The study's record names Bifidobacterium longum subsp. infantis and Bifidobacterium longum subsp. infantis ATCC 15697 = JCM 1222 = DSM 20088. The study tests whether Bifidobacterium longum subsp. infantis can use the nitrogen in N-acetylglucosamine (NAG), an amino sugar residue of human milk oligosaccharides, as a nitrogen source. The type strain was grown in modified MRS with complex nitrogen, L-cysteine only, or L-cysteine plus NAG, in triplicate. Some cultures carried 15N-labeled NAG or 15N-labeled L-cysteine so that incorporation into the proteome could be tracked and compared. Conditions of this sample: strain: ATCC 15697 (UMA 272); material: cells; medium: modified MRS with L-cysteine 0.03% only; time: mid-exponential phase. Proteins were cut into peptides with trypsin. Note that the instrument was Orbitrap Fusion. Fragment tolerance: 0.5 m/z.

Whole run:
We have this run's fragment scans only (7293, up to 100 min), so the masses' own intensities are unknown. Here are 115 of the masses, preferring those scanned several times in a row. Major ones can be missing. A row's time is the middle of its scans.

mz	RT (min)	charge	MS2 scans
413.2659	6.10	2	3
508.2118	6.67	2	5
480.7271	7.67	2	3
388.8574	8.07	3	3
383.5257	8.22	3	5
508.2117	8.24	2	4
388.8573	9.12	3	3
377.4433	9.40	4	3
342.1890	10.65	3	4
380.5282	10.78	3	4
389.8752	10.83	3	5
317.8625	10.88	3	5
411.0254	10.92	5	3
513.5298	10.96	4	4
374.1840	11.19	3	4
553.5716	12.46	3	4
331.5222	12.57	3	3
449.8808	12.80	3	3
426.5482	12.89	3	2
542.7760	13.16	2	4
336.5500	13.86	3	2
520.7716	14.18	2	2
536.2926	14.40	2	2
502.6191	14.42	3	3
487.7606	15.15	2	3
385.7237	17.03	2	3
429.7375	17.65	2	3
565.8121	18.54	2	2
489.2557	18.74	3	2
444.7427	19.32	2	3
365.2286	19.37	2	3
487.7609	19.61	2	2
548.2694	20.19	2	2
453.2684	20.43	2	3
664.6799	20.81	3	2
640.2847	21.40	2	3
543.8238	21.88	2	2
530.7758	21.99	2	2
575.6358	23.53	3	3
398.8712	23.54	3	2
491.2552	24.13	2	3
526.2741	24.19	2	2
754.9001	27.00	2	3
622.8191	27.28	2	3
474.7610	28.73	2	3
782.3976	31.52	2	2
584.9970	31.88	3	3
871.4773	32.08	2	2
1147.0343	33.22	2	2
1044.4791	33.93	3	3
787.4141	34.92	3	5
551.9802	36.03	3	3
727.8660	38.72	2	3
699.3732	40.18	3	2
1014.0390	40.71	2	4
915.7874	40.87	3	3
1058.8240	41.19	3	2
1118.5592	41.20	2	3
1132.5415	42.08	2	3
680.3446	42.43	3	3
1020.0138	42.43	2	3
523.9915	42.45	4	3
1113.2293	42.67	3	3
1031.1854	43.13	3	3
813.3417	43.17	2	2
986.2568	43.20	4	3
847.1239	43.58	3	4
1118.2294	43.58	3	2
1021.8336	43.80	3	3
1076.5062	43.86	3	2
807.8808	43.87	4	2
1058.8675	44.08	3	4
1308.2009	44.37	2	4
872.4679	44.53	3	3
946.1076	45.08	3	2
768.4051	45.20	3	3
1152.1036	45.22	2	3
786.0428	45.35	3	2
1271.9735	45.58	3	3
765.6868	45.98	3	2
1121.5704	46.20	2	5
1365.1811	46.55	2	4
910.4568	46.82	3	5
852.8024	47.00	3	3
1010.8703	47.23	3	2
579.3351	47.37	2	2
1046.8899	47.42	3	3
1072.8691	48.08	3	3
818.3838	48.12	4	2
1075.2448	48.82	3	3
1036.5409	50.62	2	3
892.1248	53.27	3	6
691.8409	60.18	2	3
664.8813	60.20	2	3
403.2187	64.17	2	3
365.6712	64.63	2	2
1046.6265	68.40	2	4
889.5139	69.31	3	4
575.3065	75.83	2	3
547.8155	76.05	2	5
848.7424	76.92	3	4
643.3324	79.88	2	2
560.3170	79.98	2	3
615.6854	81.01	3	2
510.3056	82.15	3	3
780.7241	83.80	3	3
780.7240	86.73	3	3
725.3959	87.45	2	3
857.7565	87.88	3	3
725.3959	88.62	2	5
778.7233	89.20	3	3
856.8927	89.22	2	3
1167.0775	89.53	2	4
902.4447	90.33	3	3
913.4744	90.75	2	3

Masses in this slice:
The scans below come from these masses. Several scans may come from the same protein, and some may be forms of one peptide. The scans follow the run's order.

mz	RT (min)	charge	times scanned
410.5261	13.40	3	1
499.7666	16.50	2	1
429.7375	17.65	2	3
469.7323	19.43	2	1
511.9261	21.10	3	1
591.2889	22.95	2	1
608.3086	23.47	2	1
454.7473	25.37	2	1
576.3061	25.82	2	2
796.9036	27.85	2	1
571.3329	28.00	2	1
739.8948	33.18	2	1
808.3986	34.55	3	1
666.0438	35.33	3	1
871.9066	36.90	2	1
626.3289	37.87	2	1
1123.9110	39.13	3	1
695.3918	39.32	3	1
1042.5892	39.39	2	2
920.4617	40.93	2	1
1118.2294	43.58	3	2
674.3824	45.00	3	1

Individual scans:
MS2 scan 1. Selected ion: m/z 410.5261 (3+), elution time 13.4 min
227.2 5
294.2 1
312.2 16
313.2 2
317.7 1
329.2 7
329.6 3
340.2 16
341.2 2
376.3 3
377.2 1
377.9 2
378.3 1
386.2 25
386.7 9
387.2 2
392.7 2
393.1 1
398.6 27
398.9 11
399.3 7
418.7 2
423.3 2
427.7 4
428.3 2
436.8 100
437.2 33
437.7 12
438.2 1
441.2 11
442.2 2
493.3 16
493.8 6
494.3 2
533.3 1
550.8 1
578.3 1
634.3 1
ID: EDITHEEQTK (high, 99%)
Protein: 5-methyltetrahydropteroyltriglutamate--homocysteine methyltransferase (metE, B7GRV8)
Ions assigned: 376.3 = y3+ +QTK, 386.2 = y6++ +HEE, 436.8 = y7++ +T, 493.3 = y8++ +I, 340.2 = b3-H2O+, 441.2 = b4-H2O+, 442.2 = b4-H2O+ isotope

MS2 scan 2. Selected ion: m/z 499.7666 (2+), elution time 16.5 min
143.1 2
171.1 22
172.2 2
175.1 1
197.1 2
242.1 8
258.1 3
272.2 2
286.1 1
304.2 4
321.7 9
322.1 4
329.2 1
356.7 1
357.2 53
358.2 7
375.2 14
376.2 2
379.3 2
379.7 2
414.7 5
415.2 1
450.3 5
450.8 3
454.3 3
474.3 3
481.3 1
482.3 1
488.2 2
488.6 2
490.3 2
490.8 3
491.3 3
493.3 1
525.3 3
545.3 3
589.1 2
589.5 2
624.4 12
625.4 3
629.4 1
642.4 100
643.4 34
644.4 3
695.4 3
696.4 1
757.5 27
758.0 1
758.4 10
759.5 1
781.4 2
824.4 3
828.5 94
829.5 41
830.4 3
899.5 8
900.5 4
ID: VAADPAVAER (high, 99%)
Protein: 5-methyltetrahydropteroyltriglutamate--homocysteine methyltransferase (metE, B7GRV8)
Ions assigned: 304.2 = y2+ +ER, 375.2 = y3+ +A, 474.3 = y4+ +V, 545.3 = y5+ +A, 642.4 = y6+ +P, 321.7 = y6++, 757.5 = y7+ +D, 379.3 = y7++, 828.5 = y8+ +A, 414.7 = y8++, 899.5 = y9+ +A, 450.3 = y9++, 171.1 = b2+ +VA, 242.1 = b3+ +A, 357.2 = b4+ +D, 454.3 = b5+ +P, 525.3 = b6+ +A, 624.4 = b7+ +V, 695.4 = b8+ +A, 824.4 = b9+ +E, 143.1 = a2+, 490.8 = prec-H2O++, 376.2 = y3+ isotope, 643.4 = y6+ isotope, 696.4 = b8+ isotope, 829.5 = y8+ isotope, 900.5 = y9+ isotope

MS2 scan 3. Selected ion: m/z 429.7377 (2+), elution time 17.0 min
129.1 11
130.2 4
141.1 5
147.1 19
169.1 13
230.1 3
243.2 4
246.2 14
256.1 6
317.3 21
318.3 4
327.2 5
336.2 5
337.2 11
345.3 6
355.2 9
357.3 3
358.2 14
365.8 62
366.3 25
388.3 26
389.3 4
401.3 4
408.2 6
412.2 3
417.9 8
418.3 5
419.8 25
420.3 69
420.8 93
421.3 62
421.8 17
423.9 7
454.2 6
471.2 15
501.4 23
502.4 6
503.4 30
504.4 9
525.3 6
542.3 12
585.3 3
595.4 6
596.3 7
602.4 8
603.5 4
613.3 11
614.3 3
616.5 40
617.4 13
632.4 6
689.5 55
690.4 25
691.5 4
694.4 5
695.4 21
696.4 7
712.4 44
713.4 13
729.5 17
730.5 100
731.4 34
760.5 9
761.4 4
ID: GANDLAAVK (high, 99%)
Protein: 5-methyltetrahydropteroyltriglutamate--homocysteine methyltransferase (metE, B7GRV8)
Ions assigned: 147.1 = y1+ +K, 246.2 = y2+ +V, 317.3 = y3+ +A, 388.3 = y4+ +A, 501.4 = y5+ +L, 616.5 = y6+ +D, 730.5 = y7+ +N, 365.8 = y7++, 401.3 = y8++ +A, 129.1 = b2+ +GA, 243.2 = b3+ +N, 358.2 = b4+ +D, 471.2 = b5+ +L, 542.3 = b6+ +A, 613.3 = b7+ +A, 712.4 = b8+ +V, 454.2 = b5-NH3+, 525.3 = b6-NH3+, 595.4 = b7-H2O+, 596.3 = b7-NH3+, 694.4 = b8-H2O+, 695.4 = b8-NH3+, 585.3 = a7+, 420.8 = prec-H2O++, 389.3 = y4+ isotope, 502.4 = y5+ isotope, 614.3 = b7+ isotope, 617.4 = y6+ isotope, 696.4 = b8-NH3+ isotope, 731.4 = y7+ isotope

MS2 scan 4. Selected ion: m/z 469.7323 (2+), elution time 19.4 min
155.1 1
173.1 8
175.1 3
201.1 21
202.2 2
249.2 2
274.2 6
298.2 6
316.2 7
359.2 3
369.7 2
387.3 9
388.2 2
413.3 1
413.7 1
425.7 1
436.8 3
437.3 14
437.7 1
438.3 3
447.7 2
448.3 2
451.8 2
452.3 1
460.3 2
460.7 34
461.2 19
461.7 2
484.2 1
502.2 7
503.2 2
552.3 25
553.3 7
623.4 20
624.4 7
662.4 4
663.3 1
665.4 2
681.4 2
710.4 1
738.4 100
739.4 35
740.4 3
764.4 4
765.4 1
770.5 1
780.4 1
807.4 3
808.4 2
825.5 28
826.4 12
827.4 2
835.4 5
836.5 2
ID: LSDADYVR (high, 99%)
Protein: 5-methyltetrahydropteroyltriglutamate--homocysteine methyltransferase (metE, B7GRV8)
Ions assigned: 175.1 = y1+ +R, 274.2 = y2+ +V, 437.3 = y3+ +Y, 552.3 = y4+ +D, 623.4 = y5+ +A, 738.4 = y6+ +D, 369.7 = y6++, 825.5 = y7+ +S, 201.1 = b2+ +LS, 316.2 = b3+ +D, 387.3 = b4+ +A, 502.2 = b5+ +D, 665.4 = b6+ +Y, 764.4 = b7+ +V, 807.4 = y7-H2O+, 298.2 = b3-H2O+, 173.1 = a2+, 359.2 = a4+, 460.7 = prec-H2O++, 388.2 = b4+ isotope, 503.2 = b5+ isotope, 553.3 = y4+ isotope, 624.4 = y5+ isotope, 739.4 = y6+ isotope, 765.4 = b7+ isotope, 826.4 = y7+ isotope

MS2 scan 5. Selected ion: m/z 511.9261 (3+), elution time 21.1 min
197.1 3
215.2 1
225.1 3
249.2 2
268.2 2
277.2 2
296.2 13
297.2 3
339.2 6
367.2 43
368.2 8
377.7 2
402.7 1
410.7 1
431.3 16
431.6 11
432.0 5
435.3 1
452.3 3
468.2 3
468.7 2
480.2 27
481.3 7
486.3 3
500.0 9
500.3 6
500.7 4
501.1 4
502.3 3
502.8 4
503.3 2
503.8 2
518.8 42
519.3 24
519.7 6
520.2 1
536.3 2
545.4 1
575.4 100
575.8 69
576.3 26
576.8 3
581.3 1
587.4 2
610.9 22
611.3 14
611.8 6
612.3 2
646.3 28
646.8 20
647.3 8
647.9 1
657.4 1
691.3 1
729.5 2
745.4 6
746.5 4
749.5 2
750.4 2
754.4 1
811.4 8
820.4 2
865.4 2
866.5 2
ID: EIAALTDATEDEKK (high, 99%)
Protein: 5-methyltetrahydropteroyltriglutamate--homocysteine methyltransferase (metE, B7GRV8)
Ions assigned: 519.3 = y4+, 468.2 = y8++, 518.8 = y9++ +T, 575.4 = y10++ +L, 610.9 = y11++ +A, 646.3 = y12++ +A, 431.3 = y12+++, 225.1 = b2-H2O+, 296.2 = b3-H2O+, 367.2 = b4-H2O+, 480.2 = b5-H2O+, 368.2 = b4-H2O+ isotope, 481.3 = b5-H2O+ isotope

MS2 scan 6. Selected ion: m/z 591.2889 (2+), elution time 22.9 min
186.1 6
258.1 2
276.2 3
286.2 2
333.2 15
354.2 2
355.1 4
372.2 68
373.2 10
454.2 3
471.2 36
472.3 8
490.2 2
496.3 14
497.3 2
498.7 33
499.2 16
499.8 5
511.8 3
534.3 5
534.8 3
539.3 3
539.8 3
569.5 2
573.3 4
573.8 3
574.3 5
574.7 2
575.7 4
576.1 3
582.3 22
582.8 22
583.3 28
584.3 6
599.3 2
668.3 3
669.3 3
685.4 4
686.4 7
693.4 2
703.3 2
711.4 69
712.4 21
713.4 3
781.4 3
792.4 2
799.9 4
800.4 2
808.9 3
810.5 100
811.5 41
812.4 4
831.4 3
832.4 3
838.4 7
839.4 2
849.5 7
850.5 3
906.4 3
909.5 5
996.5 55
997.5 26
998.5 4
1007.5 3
ID: NAWVQSYGTR (high, 99%)
Protein: 5-methyltetrahydropteroyltriglutamate--homocysteine methyltransferase (metE, B7GRV8)
Ions assigned: 276.2 = y2+ +TR, 333.2 = y3+ +G, 496.3 = y4+ +Y, 583.3 = y5+ +S, 711.4 = y6+ +Q, 810.5 = y7+ +V, 996.5 = y8+ +W, 498.7 = y8++, 534.3 = y9++ +A, 186.1 = b2+ +NA, 372.2 = b3+ +W, 471.2 = b4+ +V, 599.3 = b5+ +Q, 686.4 = b6+ +S, 849.5 = b7+ +Y, 906.4 = b8+ +G, 1007.5 = b9+ +T, 693.4 = y6-H2O+, 792.4 = y7-H2O+, 354.2 = b3-H2O+, 355.1 = b3-NH3+, 454.2 = b4-NH3+, 668.3 = b6-H2O+, 669.3 = b6-NH3+, 831.4 = b7-H2O+, 373.2 = b3+ isotope, 472.3 = b4+ isotope, 497.3 = y4+ isotope, 584.3 = y5+ isotope, 712.4 = y6+ isotope, 811.5 = y7+ isotope, 850.5 = b7+ isotope, 997.5 = y8+ isotope

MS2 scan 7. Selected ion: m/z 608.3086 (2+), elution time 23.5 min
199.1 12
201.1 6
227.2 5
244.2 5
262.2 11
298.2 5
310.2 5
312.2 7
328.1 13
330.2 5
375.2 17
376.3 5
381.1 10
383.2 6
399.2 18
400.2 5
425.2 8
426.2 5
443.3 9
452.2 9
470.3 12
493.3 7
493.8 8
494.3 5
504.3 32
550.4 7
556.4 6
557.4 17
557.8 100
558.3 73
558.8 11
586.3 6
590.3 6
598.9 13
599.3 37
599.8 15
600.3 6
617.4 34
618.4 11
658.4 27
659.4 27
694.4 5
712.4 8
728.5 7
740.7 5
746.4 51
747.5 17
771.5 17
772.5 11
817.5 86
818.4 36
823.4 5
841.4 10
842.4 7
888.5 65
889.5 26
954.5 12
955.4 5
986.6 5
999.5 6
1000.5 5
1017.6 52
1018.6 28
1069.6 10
ID: TPEAAELEIDK (high, 99%)
Protein: 5-methyltetrahydropteroyltriglutamate--homocysteine methyltransferase (metE, B7GRV8)
Ions assigned: 262.2 = y2+ +DK, 375.2 = y3+ +I, 504.3 = y4+ +E, 617.4 = y5+ +L, 746.4 = y6+ +E, 817.5 = y7+ +A, 888.5 = y8+ +A, 1017.6 = y9+ +E, 557.8 = y10++ +P, 199.1 = b2+ +TP, 328.1 = b3+ +E, 399.2 = b4+ +A, 470.3 = b5+ +A, 712.4 = b7+ +EL, 841.4 = b8+ +E, 954.5 = b9+ +I, 1069.6 = b10+ +D, 244.2 = y2-H2O+, 728.5 = y6-H2O+, 999.5 = y9-H2O+, 310.2 = b3-H2O+, 381.1 = b4-H2O+, 452.2 = b5-H2O+, 694.4 = b7-H2O+, 823.4 = b8-H2O+, 376.3 = y3+ isotope, 400.2 = b4+ isotope, 618.4 = y5+ isotope, 747.5 = y6+ isotope, 818.4 = y7+ isotope, 842.4 = b8+ isotope, 889.5 = y8+ isotope, 955.4 = b9+ isotope, 1018.6 = y9+ isotope

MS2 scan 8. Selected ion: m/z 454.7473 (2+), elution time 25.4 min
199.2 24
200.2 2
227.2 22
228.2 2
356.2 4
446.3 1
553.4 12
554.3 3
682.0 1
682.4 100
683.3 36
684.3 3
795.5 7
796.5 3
ID: IIEGYWK (high, 99%)
Protein: 5-methyltetrahydropteroyltriglutamate--homocysteine methyltransferase (metE, B7GRV8)
Ions assigned: 553.4 = y4+, 682.4 = y5+ +E, 795.5 = y6+ +I, 227.2 = b2+ +II, 356.2 = b3+ +E, 199.2 = a2+, 554.3 = y4+ isotope, 683.3 = y5+ isotope, 796.5 = y6+ isotope

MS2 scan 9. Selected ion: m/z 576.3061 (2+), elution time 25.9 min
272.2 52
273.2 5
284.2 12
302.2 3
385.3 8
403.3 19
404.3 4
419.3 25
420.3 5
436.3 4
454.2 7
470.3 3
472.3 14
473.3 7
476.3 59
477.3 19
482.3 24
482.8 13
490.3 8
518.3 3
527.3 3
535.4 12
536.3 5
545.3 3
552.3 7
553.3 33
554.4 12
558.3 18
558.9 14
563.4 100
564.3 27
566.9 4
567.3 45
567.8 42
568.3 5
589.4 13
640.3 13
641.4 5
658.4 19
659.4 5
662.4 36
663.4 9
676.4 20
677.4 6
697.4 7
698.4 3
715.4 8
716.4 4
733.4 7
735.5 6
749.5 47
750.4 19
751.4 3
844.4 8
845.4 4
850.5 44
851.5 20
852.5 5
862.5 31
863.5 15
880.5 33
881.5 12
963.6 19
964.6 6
ID: STLTSVSGFPR (high, 99%)
Protein: 5-methyltetrahydropteroyltriglutamate--homocysteine methyltransferase (metE, B7GRV8)
Ions assigned: 272.2 = y2+ +PR, 419.3 = y3+ +F, 476.3 = y4+ +G, 563.4 = y5+ +S, 662.4 = y6+ +V, 749.5 = y7+ +S, 850.5 = y8+ +T, 963.6 = y9+ +L, 482.3 = y9++, 302.2 = b3+ +STL, 403.3 = b4+ +T, 490.3 = b5+ +S, 589.4 = b6+ +V, 676.4 = b7+ +S, 733.4 = b8+ +G, 880.5 = b9+ +F, 545.3 = y5-H2O+, 284.2 = b3-H2O+, 385.3 = b4-H2O+, 472.3 = b5-H2O+, 658.4 = b7-H2O+, 715.4 = b8-H2O+, 862.5 = b9-H2O+, 567.3 = prec-H2O++, 404.3 = b4+ isotope, 420.3 = y3+ isotope, 477.3 = y4+ isotope, 564.3 = y5+ isotope, 659.4 = b7-H2O+ isotope, 663.4 = y6+ isotope, 677.4 = b7+ isotope, 716.4 = b8-H2O+ isotope, 750.4 = y7+ isotope, 851.5 = y8+ isotope, 863.5 = b9-H2O+ isotope, 881.5 = b9+ isotope, 964.6 = y9+ isotope

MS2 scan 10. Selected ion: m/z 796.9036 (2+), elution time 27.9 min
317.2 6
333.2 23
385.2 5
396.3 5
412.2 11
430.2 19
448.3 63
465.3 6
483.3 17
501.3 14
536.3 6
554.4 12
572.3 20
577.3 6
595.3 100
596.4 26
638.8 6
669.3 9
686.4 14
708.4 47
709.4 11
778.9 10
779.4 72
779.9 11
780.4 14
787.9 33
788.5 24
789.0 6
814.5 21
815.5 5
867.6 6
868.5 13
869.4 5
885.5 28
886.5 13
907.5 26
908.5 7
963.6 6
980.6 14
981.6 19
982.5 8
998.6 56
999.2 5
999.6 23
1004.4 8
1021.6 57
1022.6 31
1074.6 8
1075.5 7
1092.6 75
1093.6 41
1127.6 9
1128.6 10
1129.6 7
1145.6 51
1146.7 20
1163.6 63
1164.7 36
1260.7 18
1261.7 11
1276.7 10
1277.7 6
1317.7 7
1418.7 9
ID: SSAALAANQALFDGTR (high, 99%)
Protein: 5-methyltetrahydropteroyltriglutamate--homocysteine methyltransferase (metE, B7GRV8)
Ions assigned: 333.2 = y3+ +GTR, 448.3 = y4+ +D, 595.3 = y5+ +F, 708.4 = y6+ +L, 779.4 = y7+ +A, 907.5 = y8+ +Q, 1021.6 = y9+ +N, 1092.6 = y10+ +A, 1163.6 = y11+ +A, 1276.7 = y12+ +L, 638.8 = y12++, 317.2 = b4+, 430.2 = b5+ +L, 501.3 = b6+ +A, 572.3 = b7+ +A, 686.4 = b8+ +N, 814.5 = b9+ +Q, 885.5 = b10+ +A, 998.6 = b11+ +L, 1145.6 = b12+ +F, 1260.7 = b13+ +D, 1317.7 = b14+ +G, 577.3 = y5-H2O+, 1074.6 = y10-H2O+, 412.2 = b5-H2O+, 483.3 = b6-H2O+, 554.4 = b7-H2O+, 669.3 = b8-NH3+, 867.6 = b10-H2O+, 868.5 = b10-NH3+, 980.6 = b11-H2O+, 981.6 = b11-NH3+, 1127.6 = b12-H2O+, 1128.6 = b12-NH3+, 1418.7 = y14+ or b15+, 787.9 = prec-H2O++, 596.4 = y5+ isotope, 709.4 = y6+ isotope, 815.5 = b9+ isotope, 869.4 = b10-NH3+ isotope, 886.5 = b10+ isotope, 908.5 = y8+ isotope, 982.5 = b11-NH3+ isotope, 1022.6 = y9+ isotope, 1093.6 = y10+ isotope, 1129.6 = b12-NH3+ isotope, 1146.7 = b12+ isotope, 1164.7 = y11+ isotope, 1261.7 = b13+ isotope, 1277.7 = y12+ isotope

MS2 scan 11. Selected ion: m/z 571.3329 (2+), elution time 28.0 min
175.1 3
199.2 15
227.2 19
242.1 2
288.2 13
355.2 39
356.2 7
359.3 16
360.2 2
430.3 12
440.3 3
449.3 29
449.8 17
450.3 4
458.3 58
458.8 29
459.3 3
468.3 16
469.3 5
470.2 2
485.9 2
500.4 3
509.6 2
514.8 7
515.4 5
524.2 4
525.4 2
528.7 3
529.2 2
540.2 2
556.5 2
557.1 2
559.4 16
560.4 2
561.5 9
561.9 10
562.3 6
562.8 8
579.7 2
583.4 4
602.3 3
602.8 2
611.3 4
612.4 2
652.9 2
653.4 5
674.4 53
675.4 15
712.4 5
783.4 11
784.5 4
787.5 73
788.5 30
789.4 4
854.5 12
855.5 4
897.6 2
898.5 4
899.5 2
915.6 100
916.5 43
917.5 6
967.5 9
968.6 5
ID: IIQIDEAALR (high, 99%)
Protein: 5-methyltetrahydropteroyltriglutamate--homocysteine methyltransferase (metE, B7GRV8)
Ions assigned: 175.1 = y1+ +R, 288.2 = y2+ +L, 359.3 = y3+ +A, 430.3 = y4+ +A, 559.4 = y5+ +E, 674.4 = y6+ +D, 787.5 = y7+ +I, 915.6 = y8+ +Q, 458.3 = y8++, 514.8 = y9++ +I, 227.2 = b2+ +II, 355.2 = b3+ +Q, 468.3 = b4+ +I, 583.4 = b5+ +D, 712.4 = b6+ +E, 783.4 = b7+ +A, 854.5 = b8+ +A, 967.5 = b9+ +L, 897.6 = y8-H2O+, 898.5 = y8-NH3+, 449.3 = y8-H2O++, 199.2 = a2+, 440.3 = a4+, 356.2 = b3+ isotope, 360.2 = y3+ isotope, 469.3 = b4+ isotope, 560.4 = y5+ isotope, 675.4 = y6+ isotope, 784.5 = b7+ isotope, 788.5 = y7+ isotope, 855.5 = b8+ isotope, 899.5 = y8-NH3+ isotope, 916.5 = y8+ isotope, 968.6 = b9+ isotope

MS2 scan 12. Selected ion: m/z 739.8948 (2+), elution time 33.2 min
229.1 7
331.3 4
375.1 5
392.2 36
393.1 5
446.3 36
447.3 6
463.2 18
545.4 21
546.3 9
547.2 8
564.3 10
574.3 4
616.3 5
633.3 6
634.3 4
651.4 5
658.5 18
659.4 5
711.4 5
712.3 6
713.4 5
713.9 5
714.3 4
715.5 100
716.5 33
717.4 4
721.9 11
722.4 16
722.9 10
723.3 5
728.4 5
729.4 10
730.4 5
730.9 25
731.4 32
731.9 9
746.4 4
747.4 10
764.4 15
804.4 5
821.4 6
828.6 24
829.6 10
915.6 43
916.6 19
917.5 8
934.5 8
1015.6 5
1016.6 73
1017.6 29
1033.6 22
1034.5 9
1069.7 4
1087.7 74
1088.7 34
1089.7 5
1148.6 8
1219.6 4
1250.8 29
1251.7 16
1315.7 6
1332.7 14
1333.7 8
ID: NNYATSLGLVDALK (high, 99%)
Protein: 5-methyltetrahydropteroyltriglutamate--homocysteine methyltransferase (metE, B7GRV8)
Ions assigned: 331.3 = y3+ +ALK, 446.3 = y4+ +D, 545.4 = y5+ +V, 658.5 = y6+ +L, 715.5 = y7+ +G, 828.6 = y8+ +L, 915.6 = y9+ +S, 1016.6 = y10+ +T, 1087.7 = y11+ +A, 1250.8 = y12+ +Y, 229.1 = b2+ +NN, 392.2 = b3+ +Y, 463.2 = b4+ +A, 564.3 = b5+ +T, 651.4 = b6+ +S, 764.4 = b7+ +L, 821.4 = b8+ +G, 934.5 = b9+ +L, 1033.6 = b10+ +V, 1148.6 = b11+ +D, 1219.6 = b12+ +A, 1332.7 = b13+ +L, 1069.7 = y11-H2O+, 375.1 = b3-NH3+, 633.3 = b6-H2O+, 746.4 = b7-H2O+, 747.4 = b7-NH3+, 804.4 = b8-NH3+, 1015.6 = b10-H2O+, 1315.7 = b13-NH3+, 730.9 = prec-H2O++, 393.1 = b3+ isotope, 447.3 = y4+ isotope, 659.4 = y6+ isotope, 716.5 = y7+ isotope, 829.6 = y8+ isotope, 916.6 = y9+ isotope, 1017.6 = y10+ isotope, 1034.5 = b10+ isotope, 1088.7 = y11+ isotope, 1251.7 = y12+ isotope, 1333.7 = b13+ isotope

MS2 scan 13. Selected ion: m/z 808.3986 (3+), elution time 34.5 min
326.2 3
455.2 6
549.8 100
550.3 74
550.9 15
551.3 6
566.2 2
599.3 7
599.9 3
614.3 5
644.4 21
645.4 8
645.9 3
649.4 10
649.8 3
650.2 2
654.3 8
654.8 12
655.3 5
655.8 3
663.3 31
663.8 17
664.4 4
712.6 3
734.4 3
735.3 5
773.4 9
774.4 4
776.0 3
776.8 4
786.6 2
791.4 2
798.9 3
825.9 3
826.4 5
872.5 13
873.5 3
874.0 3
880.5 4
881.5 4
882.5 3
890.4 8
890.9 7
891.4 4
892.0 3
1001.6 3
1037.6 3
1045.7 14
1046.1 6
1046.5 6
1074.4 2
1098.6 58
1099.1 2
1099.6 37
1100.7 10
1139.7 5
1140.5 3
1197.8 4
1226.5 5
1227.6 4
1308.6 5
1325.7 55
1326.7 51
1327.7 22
ID: WFTTNYHYLVPEVEPSAEIK (fairly high, 90%)
Protein: 5-methyltetrahydropteroyltriglutamate--homocysteine methyltransferase (metE, B7GRV8)
Ions assigned: 644.4 = y6+, 773.4 = y7+ +E, 872.5 = y8+ +V, 1001.6 = y9+ +E, 1098.6 = y10+ +P, 549.8 = y10++, 1197.8 = y11+ +V, 599.3 = y11++, 1045.7 = y18++, 1226.5 = b9+, 1325.7 = b10+ +V, 663.3 = b10++, 825.9 = b13++ +PEV, 890.4 = b14++ +E, 1308.6 = b10-NH3+, 654.3 = b10-H2O++, 645.4 = y6+ isotope, 774.4 = y7+ isotope, 873.5 = y8+ isotope, 1227.6 = b9+ isotope, 1326.7 = b10+ isotope

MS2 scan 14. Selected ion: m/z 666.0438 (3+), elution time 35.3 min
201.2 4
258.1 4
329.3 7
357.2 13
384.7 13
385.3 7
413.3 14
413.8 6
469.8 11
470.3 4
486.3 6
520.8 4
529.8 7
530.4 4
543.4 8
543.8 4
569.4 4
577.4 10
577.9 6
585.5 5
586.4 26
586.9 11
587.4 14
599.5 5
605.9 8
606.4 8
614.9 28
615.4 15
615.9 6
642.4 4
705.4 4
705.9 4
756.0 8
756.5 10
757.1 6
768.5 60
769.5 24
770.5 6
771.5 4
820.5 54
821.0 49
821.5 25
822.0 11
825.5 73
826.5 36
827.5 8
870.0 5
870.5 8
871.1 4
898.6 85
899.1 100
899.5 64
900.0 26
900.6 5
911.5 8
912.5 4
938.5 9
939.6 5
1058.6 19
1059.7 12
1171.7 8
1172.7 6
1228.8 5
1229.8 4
ID: SLGVETKPVFIGPYTFLK (high, 99%)
Protein: 5-methyltetrahydropteroyltriglutamate--homocysteine methyltransferase (metE, B7GRV8)
Ions assigned: 768.5 = y6+, 384.7 = y6++, 825.5 = y7+ +G, 413.3 = y7++, 938.5 = y8+ +I, 469.8 = y8++, 543.4 = y9++ +F, 705.4 = y12++ +KPV, 756.0 = y13++ +T, 820.5 = y14++ +E, 870.0 = y15++ +V, 898.6 = y16++ +G, 201.2 = b2+ +SL, 258.1 = b3+ +G, 357.2 = b4+ +V, 486.3 = b5+ +E, 911.5 = b9+, 1058.6 = b10+ +F, 529.8 = b10++, 1171.7 = b11+ +I, 586.4 = b11++, 1228.8 = b12+ +G, 614.9 = b12++, 569.4 = b6-H2O+, 520.8 = b10-H2O++, 577.4 = b11-H2O++, 605.9 = b12-H2O++, 329.3 = a4+, 769.5 = y6+ isotope, 826.5 = y7+ isotope, 912.5 = b9+ isotope, 939.6 = y8+ isotope, 1059.7 = b10+ isotope, 1172.7 = b11+ isotope, 1229.8 = b12+ isotope

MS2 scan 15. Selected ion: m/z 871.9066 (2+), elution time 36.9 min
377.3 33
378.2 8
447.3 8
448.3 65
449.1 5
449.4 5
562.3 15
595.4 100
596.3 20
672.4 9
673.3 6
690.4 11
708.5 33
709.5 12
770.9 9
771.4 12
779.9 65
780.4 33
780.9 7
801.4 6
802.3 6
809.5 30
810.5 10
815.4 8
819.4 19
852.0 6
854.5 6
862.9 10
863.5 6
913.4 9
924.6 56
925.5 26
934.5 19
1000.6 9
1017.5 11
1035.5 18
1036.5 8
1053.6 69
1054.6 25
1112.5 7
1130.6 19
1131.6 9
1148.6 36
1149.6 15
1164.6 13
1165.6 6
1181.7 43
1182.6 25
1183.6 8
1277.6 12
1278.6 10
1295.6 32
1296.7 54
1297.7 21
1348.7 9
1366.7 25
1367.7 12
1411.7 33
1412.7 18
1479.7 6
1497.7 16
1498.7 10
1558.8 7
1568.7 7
ID: LAFDDQEDTLFAMAR (high, 99%)
Protein: 5-methyltetrahydropteroyltriglutamate--homocysteine methyltransferase (metE, B7GRV8)
Ions assigned: 377.3 = y3+ +MAR, 448.3 = y4+ +A, 595.4 = y5+ +F, 708.5 = y6+ +L, 809.5 = y7+ +T, 924.6 = y8+ +D, 1053.6 = y9+ +E, 1181.7 = y10+ +Q, 1296.7 = y11+ +D, 1411.7 = y12+ +D, 1558.8 = y13+ +F, 779.9 = y13++, 815.4 = y14++ +A, 447.3 = b4+, 562.3 = b5+ +D, 690.4 = b6+ +Q, 819.4 = b7+ +E, 934.5 = b8+ +D, 1035.5 = b9+ +T, 1148.6 = b10+ +L, 1295.6 = b11+ +F, 1366.7 = b12+ +A, 1497.7 = b13+ +M, 1568.7 = b14+ +A, 1164.6 = y10-NH3+, 770.9 = y13-H2O++, 672.4 = b6-H2O+, 801.4 = b7-H2O+, 1017.5 = b9-H2O+, 1130.6 = b10-H2O+, 1277.6 = b11-H2O+, 1348.7 = b12-H2O+, 1479.7 = b13-H2O+, 862.9 = prec-H2O++, 378.2 = y3+ isotope, 449.1 = y4+ isotope, 596.3 = y5+ isotope, 709.5 = y6+ isotope, 810.5 = y7+ isotope, 925.5 = y8+ isotope, 1054.6 = y9+ isotope, 1149.6 = b10+ isotope, 1165.6 = y10-NH3+ isotope, 1182.6 = y10+ isotope, 1297.7 = y11+ isotope, 1367.7 = b12+ isotope, 1412.7 = y12+ isotope, 1498.7 = b13+ isotope

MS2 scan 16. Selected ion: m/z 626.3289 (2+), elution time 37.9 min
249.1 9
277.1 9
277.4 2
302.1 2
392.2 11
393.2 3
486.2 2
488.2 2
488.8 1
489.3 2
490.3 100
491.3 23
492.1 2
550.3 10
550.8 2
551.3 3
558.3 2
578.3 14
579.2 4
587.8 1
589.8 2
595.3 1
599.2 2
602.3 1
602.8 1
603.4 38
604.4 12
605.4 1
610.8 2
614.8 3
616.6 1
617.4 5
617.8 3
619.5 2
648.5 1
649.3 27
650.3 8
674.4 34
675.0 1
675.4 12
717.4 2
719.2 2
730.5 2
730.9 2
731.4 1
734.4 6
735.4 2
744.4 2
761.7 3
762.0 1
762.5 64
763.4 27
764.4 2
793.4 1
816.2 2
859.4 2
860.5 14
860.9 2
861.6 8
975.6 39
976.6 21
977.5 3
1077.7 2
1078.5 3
ID: YLDWAIPAFR (high, 99%)
Protein: 5-methyltetrahydropteroyltriglutamate--homocysteine methyltransferase (metE, B7GRV8)
Ions assigned: 393.2 = y3+ +AFR, 490.3 = y4+ +P, 603.4 = y5+ +I, 674.4 = y6+ +A, 860.5 = y7+ +W, 975.6 = y8+ +D, 277.1 = b2+ +YL, 392.2 = b3+ +D, 578.3 = b4+ +W, 649.3 = b5+ +A, 762.5 = b6+ +I, 859.4 = b7+ +P, 1077.7 = b9+ +AF, 249.1 = a2+, 550.3 = a4+, 734.4 = a6+, 617.4 = prec-H2O++, 491.3 = y4+ isotope, 579.2 = b4+ isotope, 604.4 = y5+ isotope, 650.3 = b5+ isotope, 763.4 = b6+ isotope, 976.6 = y8+ isotope

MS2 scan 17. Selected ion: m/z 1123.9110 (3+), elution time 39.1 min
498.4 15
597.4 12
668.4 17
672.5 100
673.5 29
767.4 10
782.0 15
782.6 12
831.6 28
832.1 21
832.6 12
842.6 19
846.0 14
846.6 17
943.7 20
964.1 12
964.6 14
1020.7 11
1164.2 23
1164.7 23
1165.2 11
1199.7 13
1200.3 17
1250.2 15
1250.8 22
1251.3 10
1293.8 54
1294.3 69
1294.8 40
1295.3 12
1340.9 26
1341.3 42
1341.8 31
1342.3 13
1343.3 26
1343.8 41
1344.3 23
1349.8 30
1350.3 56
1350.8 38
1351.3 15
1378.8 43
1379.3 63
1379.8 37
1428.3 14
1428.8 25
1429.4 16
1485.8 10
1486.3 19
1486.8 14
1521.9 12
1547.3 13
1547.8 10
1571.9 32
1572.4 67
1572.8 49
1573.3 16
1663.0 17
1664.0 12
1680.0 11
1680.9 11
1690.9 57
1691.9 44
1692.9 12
ID: QVTADVAVSTASSLLHVPFSTEGETGIPAEDLK (fairly high, 90%)
Protein: 5-methyltetrahydropteroyltriglutamate--homocysteine methyltransferase (metE, B7GRV8)
Ions assigned: 672.5 = y6+, 842.6 = y8+ +GI, 943.7 = y9+ +T, 1690.9 = y16+, 846.0 = y16++, 964.1 = y18++ +HV, 1020.7 = y19++ +L, 1164.2 = y22++ +SSL, 1199.7 = y23++ +A, 1250.2 = y24++ +T, 1293.8 = y25++ +S, 1343.3 = y26++ +V, 1378.8 = y27++ +A, 1428.3 = y28++ +V, 1485.8 = y29++ +D, 1571.9 = y31++ +TA, 1680.0 = b17+, 1349.8 = b27++, 782.0 = b16-H2O++, 831.6 = b17-H2O++, 1340.9 = b27-H2O++, 767.4 = b8-NH3+ or y7-H2O+, 673.5 = y6+ isotope, 1680.9 = b17+ isotope, 1691.9 = y16+ isotope

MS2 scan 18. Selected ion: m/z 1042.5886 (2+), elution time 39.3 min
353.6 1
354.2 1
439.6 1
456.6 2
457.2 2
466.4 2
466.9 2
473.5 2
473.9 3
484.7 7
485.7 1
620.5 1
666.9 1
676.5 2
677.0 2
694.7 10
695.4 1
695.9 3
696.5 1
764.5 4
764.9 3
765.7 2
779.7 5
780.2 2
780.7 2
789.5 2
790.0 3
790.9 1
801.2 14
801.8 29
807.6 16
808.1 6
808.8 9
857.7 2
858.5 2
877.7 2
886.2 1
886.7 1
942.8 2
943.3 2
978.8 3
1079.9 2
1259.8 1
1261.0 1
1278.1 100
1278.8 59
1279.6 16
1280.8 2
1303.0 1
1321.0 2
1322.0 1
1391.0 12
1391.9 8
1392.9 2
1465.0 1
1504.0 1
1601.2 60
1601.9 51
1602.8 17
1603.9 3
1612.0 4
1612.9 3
ID: EALGLPLLPTTTIGSFPQTK (high, 99%)
Protein: 5-methyltetrahydropteroyltriglutamate--homocysteine methyltransferase (metE, B7GRV8)
Ions assigned: 764.5 = y7+, 978.8 = y9+ +TI, 1278.1 = y12+ +PTT, 1391.0 = y13+ +L, 1601.2 = y15+ +PL, 801.2 = y15++, 484.7 = b5+, 694.7 = b7+ +PL, 807.6 = b8+ +L, 1321.0 = b13+, 1612.0 = b16+ +GSF, 789.5 = b8-H2O+, 779.7 = a8+, 485.7 = b5+ isotope, 1322.0 = b13+ isotope, 1391.9 = y13+ isotope, 1612.9 = b16+ isotope

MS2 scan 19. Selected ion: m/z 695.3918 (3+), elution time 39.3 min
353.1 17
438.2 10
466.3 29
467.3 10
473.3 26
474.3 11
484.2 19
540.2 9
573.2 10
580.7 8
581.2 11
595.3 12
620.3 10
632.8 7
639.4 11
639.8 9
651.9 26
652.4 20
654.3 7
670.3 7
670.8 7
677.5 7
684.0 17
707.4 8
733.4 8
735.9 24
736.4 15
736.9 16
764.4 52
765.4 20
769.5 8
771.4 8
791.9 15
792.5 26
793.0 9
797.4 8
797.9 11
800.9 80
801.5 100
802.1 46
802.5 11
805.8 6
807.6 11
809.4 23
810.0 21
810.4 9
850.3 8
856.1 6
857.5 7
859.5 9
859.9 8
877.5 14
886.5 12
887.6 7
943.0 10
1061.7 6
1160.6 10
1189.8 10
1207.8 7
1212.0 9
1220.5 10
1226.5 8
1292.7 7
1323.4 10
Same neutral mass as scan 18, in a different charge state and at about the same time. Recurring here: scan 18's b5+, b8+, y7+ and y15++.
ID: EALGLPLLPTTTIGSFPQTK (high, 99%)
Protein: 5-methyltetrahydropteroyltriglutamate--homocysteine methyltransferase (metE, B7GRV8)
Ions assigned: 473.3 = y4+, 620.3 = y5+ +F, 707.4 = y6+ +S, 764.4 = y7+ +G, 877.5 = y8+ +I, 540.2 = y10++ +TT, 639.4 = y12++ +PT, 800.9 = y15++ +PLL, 857.5 = y16++ +L, 943.0 = y18++ +LG, 484.2 = b5+, 581.2 = b6+ +P, 807.6 = b8+ +LL, 1207.8 = b12+, 859.5 = y8-H2O+, 353.1 = b4-H2O+, 466.3 = b5-H2O+, 595.3 = b12-H2O++, 651.9 = b13-H2O++, 797.4 = b16-H2O++, 467.3 = b5-H2O+ isotope, 474.3 = y4+ isotope, 765.4 = y7+ isotope

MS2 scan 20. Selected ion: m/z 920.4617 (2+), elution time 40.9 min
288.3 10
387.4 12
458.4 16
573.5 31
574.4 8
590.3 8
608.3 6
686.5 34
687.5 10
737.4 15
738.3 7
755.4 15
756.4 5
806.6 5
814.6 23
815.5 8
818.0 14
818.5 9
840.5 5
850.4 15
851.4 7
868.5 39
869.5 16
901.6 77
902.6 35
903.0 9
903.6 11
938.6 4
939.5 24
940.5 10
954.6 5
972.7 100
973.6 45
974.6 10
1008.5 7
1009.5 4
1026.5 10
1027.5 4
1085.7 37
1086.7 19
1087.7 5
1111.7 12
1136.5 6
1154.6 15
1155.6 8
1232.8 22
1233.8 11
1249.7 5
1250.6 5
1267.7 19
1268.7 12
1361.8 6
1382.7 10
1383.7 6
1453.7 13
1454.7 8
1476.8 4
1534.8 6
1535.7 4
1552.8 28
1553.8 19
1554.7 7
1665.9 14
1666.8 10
ID: EAYDEFIASQIDAVIR (high, 99%)
Protein: 5-methyltetrahydropteroyltriglutamate--homocysteine methyltransferase (metE, B7GRV8)
Ions assigned: 288.3 = y2+ +IR, 387.4 = y3+ +V, 458.4 = y4+ +A, 573.5 = y5+ +D, 686.5 = y6+ +I, 814.6 = y7+ +Q, 901.6 = y8+ +S, 972.7 = y9+ +A, 1085.7 = y10+ +I, 1232.8 = y11+ +F, 1361.8 = y12+ +E, 1476.8 = y13+ +D, 608.3 = b5+, 755.4 = b6+ +F, 868.5 = b7+ +I, 939.5 = b8+ +A, 1026.5 = b9+ +S, 1154.6 = b10+ +Q, 1267.7 = b11+ +I, 1382.7 = b12+ +D, 1453.7 = b13+ +A, 1552.8 = b14+ +V, 1665.9 = b15+ +I, 954.6 = y9-H2O+, 590.3 = b5-H2O+, 737.4 = b6-H2O+, 850.4 = b7-H2O+, 1008.5 = b9-H2O+, 1136.5 = b10-H2O+, 1249.7 = b11-H2O+, 1534.8 = b14-H2O+, 840.5 = a7+, 574.4 = y5+ isotope, 687.5 = y6+ isotope, 756.4 = b6+ isotope, 815.5 = y7+ isotope, 869.5 = b7+ isotope, 902.6 = y8+ isotope, 940.5 = b8+ isotope, 973.6 = y9+ isotope, 1009.5 = b9-H2O+ isotope, 1027.5 = b9+ isotope, 1086.7 = y10+ isotope, 1155.6 = b10+ isotope, 1233.8 = y11+ isotope, 1268.7 = b11+ isotope, 1383.7 = b12+ isotope, 1454.7 = b13+ isotope, 1553.8 = b14+ isotope, 1666.8 = b15+ isotope

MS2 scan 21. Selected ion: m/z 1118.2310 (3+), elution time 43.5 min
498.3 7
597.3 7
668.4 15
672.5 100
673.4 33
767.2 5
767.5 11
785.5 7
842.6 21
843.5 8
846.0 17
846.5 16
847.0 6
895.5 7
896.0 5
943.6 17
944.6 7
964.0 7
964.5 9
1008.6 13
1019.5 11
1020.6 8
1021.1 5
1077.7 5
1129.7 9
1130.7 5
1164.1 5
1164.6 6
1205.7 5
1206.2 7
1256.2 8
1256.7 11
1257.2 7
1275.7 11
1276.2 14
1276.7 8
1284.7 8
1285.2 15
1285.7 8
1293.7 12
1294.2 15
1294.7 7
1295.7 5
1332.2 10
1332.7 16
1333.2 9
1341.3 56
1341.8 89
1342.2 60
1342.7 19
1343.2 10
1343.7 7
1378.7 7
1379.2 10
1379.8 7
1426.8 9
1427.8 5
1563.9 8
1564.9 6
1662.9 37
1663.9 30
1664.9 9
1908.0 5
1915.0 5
Compared with scan 17, the neutral mass is about 17.04 Da lighter. Shared peaks include that scan's y6+, y8+, y9+, y16++, y18++, y22++, y25++ and y27++. Moved by the same mass, divided by the ion's charge: that scan's b17+ to 1662.9, b27++ to 1341.3.
ID: (-17.03)-QVTADVAVSTASSLLHVPFSTEGETGIPAEDLK (fairly high, 90%)
Protein: 5-methyltetrahydropteroyltriglutamate--homocysteine methyltransferase (metE, B7GRV8)
Ions assigned: 672.5 = y6+, 785.5 = y7+ +I, 842.6 = y8+ +G, 943.6 = y9+ +T, 1129.7 = y11+ +GE, 846.0 = y16++, 895.5 = y17++ +V, 964.0 = y18++ +H, 1164.1 = y22++, 1293.7 = y25++ +STA, 1378.7 = y27++ +AV, 498.3 = b5+, 597.3 = b6+ +V, 668.4 = b7+ +A, 767.5 = b8+ +V, 1426.8 = b15+, 1563.9 = b16+ +H, 1662.9 = b17+ +V, 1205.7 = b24++, 1256.2 = b25++ +T, 1341.3 = b27++ +GI, 1008.6 = b11-H2O+, 1275.7 = b26-H2O++, 1332.2 = b27-H2O++, 673.4 = y6+ isotope, 843.5 = y8+ isotope, 944.6 = y9+ isotope, 1130.7 = y11+ isotope, 1427.8 = b15+ isotope, 1564.9 = b16+ isotope, 1663.9 = b17+ isotope

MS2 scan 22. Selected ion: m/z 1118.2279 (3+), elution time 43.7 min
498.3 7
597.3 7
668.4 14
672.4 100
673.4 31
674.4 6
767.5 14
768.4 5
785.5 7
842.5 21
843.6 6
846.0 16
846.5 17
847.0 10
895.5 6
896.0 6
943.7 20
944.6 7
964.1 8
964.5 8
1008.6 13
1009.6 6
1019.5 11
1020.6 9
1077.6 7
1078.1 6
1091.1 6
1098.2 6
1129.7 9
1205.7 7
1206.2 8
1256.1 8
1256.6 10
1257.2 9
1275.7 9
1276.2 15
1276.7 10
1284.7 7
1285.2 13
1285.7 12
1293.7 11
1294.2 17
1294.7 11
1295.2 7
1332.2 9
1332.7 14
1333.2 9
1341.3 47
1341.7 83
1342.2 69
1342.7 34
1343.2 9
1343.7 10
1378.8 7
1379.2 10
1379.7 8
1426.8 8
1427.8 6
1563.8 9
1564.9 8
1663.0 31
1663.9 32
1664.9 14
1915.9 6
Same precursor as scan 21 and at about the same time. Shared peaks include scan 21's y8+, y9+, y11+, y16++, y17++, y18++, y25++ and y27++.
ID: (-17.03)-QVTADVAVSTASSLLHVPFSTEGETGIPAEDLK (fairly high, 90%)
Protein: 5-methyltetrahydropteroyltriglutamate--homocysteine methyltransferase (metE, B7GRV8)
Ions assigned: 672.4 = y6+, 785.5 = y7+ +I, 842.5 = y8+ +G, 943.7 = y9+ +T, 1129.7 = y11+ +GE, 846.0 = y16++, 895.5 = y17++ +V, 964.1 = y18++ +H, 1293.7 = y25++, 1378.8 = y27++ +AV, 498.3 = b5+, 597.3 = b6+ +V, 668.4 = b7+ +A, 767.5 = b8+ +V, 1426.8 = b15+, 1563.8 = b16+ +H, 1663.0 = b17+ +V, 1205.7 = b24++, 1256.1 = b25++ +T, 1341.3 = b27++ +GI, 1008.6 = b11-H2O+, 1275.7 = b26-H2O++, 1332.2 = b27-H2O++, 673.4 = y6+ isotope, 768.4 = b8+ isotope, 843.6 = y8+ isotope, 944.6 = y9+ isotope, 1427.8 = b15+ isotope, 1564.9 = b16+ isotope, 1663.9 = b17+ isotope

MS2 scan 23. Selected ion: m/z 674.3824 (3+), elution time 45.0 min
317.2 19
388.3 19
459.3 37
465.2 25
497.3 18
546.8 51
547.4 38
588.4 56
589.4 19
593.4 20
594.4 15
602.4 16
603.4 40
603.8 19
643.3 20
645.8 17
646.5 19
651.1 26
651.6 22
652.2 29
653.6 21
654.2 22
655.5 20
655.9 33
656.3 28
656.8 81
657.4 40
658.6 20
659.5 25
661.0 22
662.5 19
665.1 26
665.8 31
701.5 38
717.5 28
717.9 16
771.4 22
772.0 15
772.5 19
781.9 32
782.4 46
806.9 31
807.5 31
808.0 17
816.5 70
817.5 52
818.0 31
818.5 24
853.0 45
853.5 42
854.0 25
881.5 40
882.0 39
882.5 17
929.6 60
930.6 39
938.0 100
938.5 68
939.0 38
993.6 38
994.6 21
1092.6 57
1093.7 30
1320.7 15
ID: (-17.03)-QLALAIRDEVLDLEAAGIK (high, 99%)
Protein: 5-methyltetrahydropteroyltriglutamate--homocysteine methyltransferase (metE, B7GRV8)
Ions assigned: 317.2 = y3+ +GIK, 388.3 = y4+ +A, 459.3 = y5+ +A, 588.4 = y6+ +E, 701.5 = y7+ +L, 816.5 = y8+ +D, 929.6 = y9+ +L, 465.2 = y9++, 771.4 = y14++, 806.9 = y15++ +A, 593.4 = b6+, 993.6 = b9+ +RDE, 497.3 = b9++, 1092.6 = b10+ +V, 546.8 = b10++, 603.4 = b11++ +L, 1320.7 = b12+ +D, 661.0 = b12++, 717.5 = b13++ +L, 782.4 = b14++ +E, 853.0 = b16++ +AA, 881.5 = b17++ +G, 938.0 = b18++ +I, 589.4 = y6+ isotope, 930.6 = y9+ isotope, 994.6 = b9+ isotope, 1093.7 = b10+ isotope

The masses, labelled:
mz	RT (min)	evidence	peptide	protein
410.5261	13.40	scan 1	EDITHEEQTK	metE
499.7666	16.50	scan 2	VAADPAVAER	metE
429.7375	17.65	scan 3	GANDLAAVK	metE
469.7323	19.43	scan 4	LSDADYVR	metE
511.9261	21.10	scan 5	EIAALTDATEDEKK	metE
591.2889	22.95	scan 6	NAWVQSYGTR	metE
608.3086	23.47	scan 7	TPEAAELEIDK	metE
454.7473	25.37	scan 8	IIEGYWK	metE
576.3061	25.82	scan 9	STLTSVSGFPR	metE
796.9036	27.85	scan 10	SSAALAANQALFDGTR	metE
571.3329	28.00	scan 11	IIQIDEAALR	metE
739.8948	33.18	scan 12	NNYATSLGLVDALK	metE
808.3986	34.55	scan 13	WFTTNYHYLVPEVEPSAEIK	metE
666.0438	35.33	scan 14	SLGVETKPVFIGPYTFLK	metE
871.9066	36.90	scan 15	LAFDDQEDTLFAMAR	metE
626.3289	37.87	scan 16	YLDWAIPAFR	metE
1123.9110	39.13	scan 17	QVTADVAVSTASSLLHVPFSTEGETGIPAEDLK	metE
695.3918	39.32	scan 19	EALGLPLLPTTTIGSFPQTK	metE
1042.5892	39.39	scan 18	EALGLPLLPTTTIGSFPQTK	metE
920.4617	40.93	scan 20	EAYDEFIASQIDAVIR	metE
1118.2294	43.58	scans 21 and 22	(-17.03)-QVTADVAVSTASSLLHVPFSTEGETGIPAEDLK	metE
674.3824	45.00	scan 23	(-17.03)-QLALAIRDEVLDLEAAGIK	metE

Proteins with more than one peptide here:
- Scans 1, 2, 3, 4, 5, 6, 7, 8, 9, 10, 11, 12, 13, 14, 15, 16, 17, 18, 19, 20, 21, 22 and 23: 20 peptides of 5-methyltetrahydropteroyltriglutamate--homocysteine methyltransferase (metE, B7GRV8). These scans cover residues 2-12, 22-37, 87-101, 118-137, 152-169, 173-183, 306-352, 366-405, 409-416, 429-448, 465-480, 516-525, 576-614 and 628-637 of its 767 residues.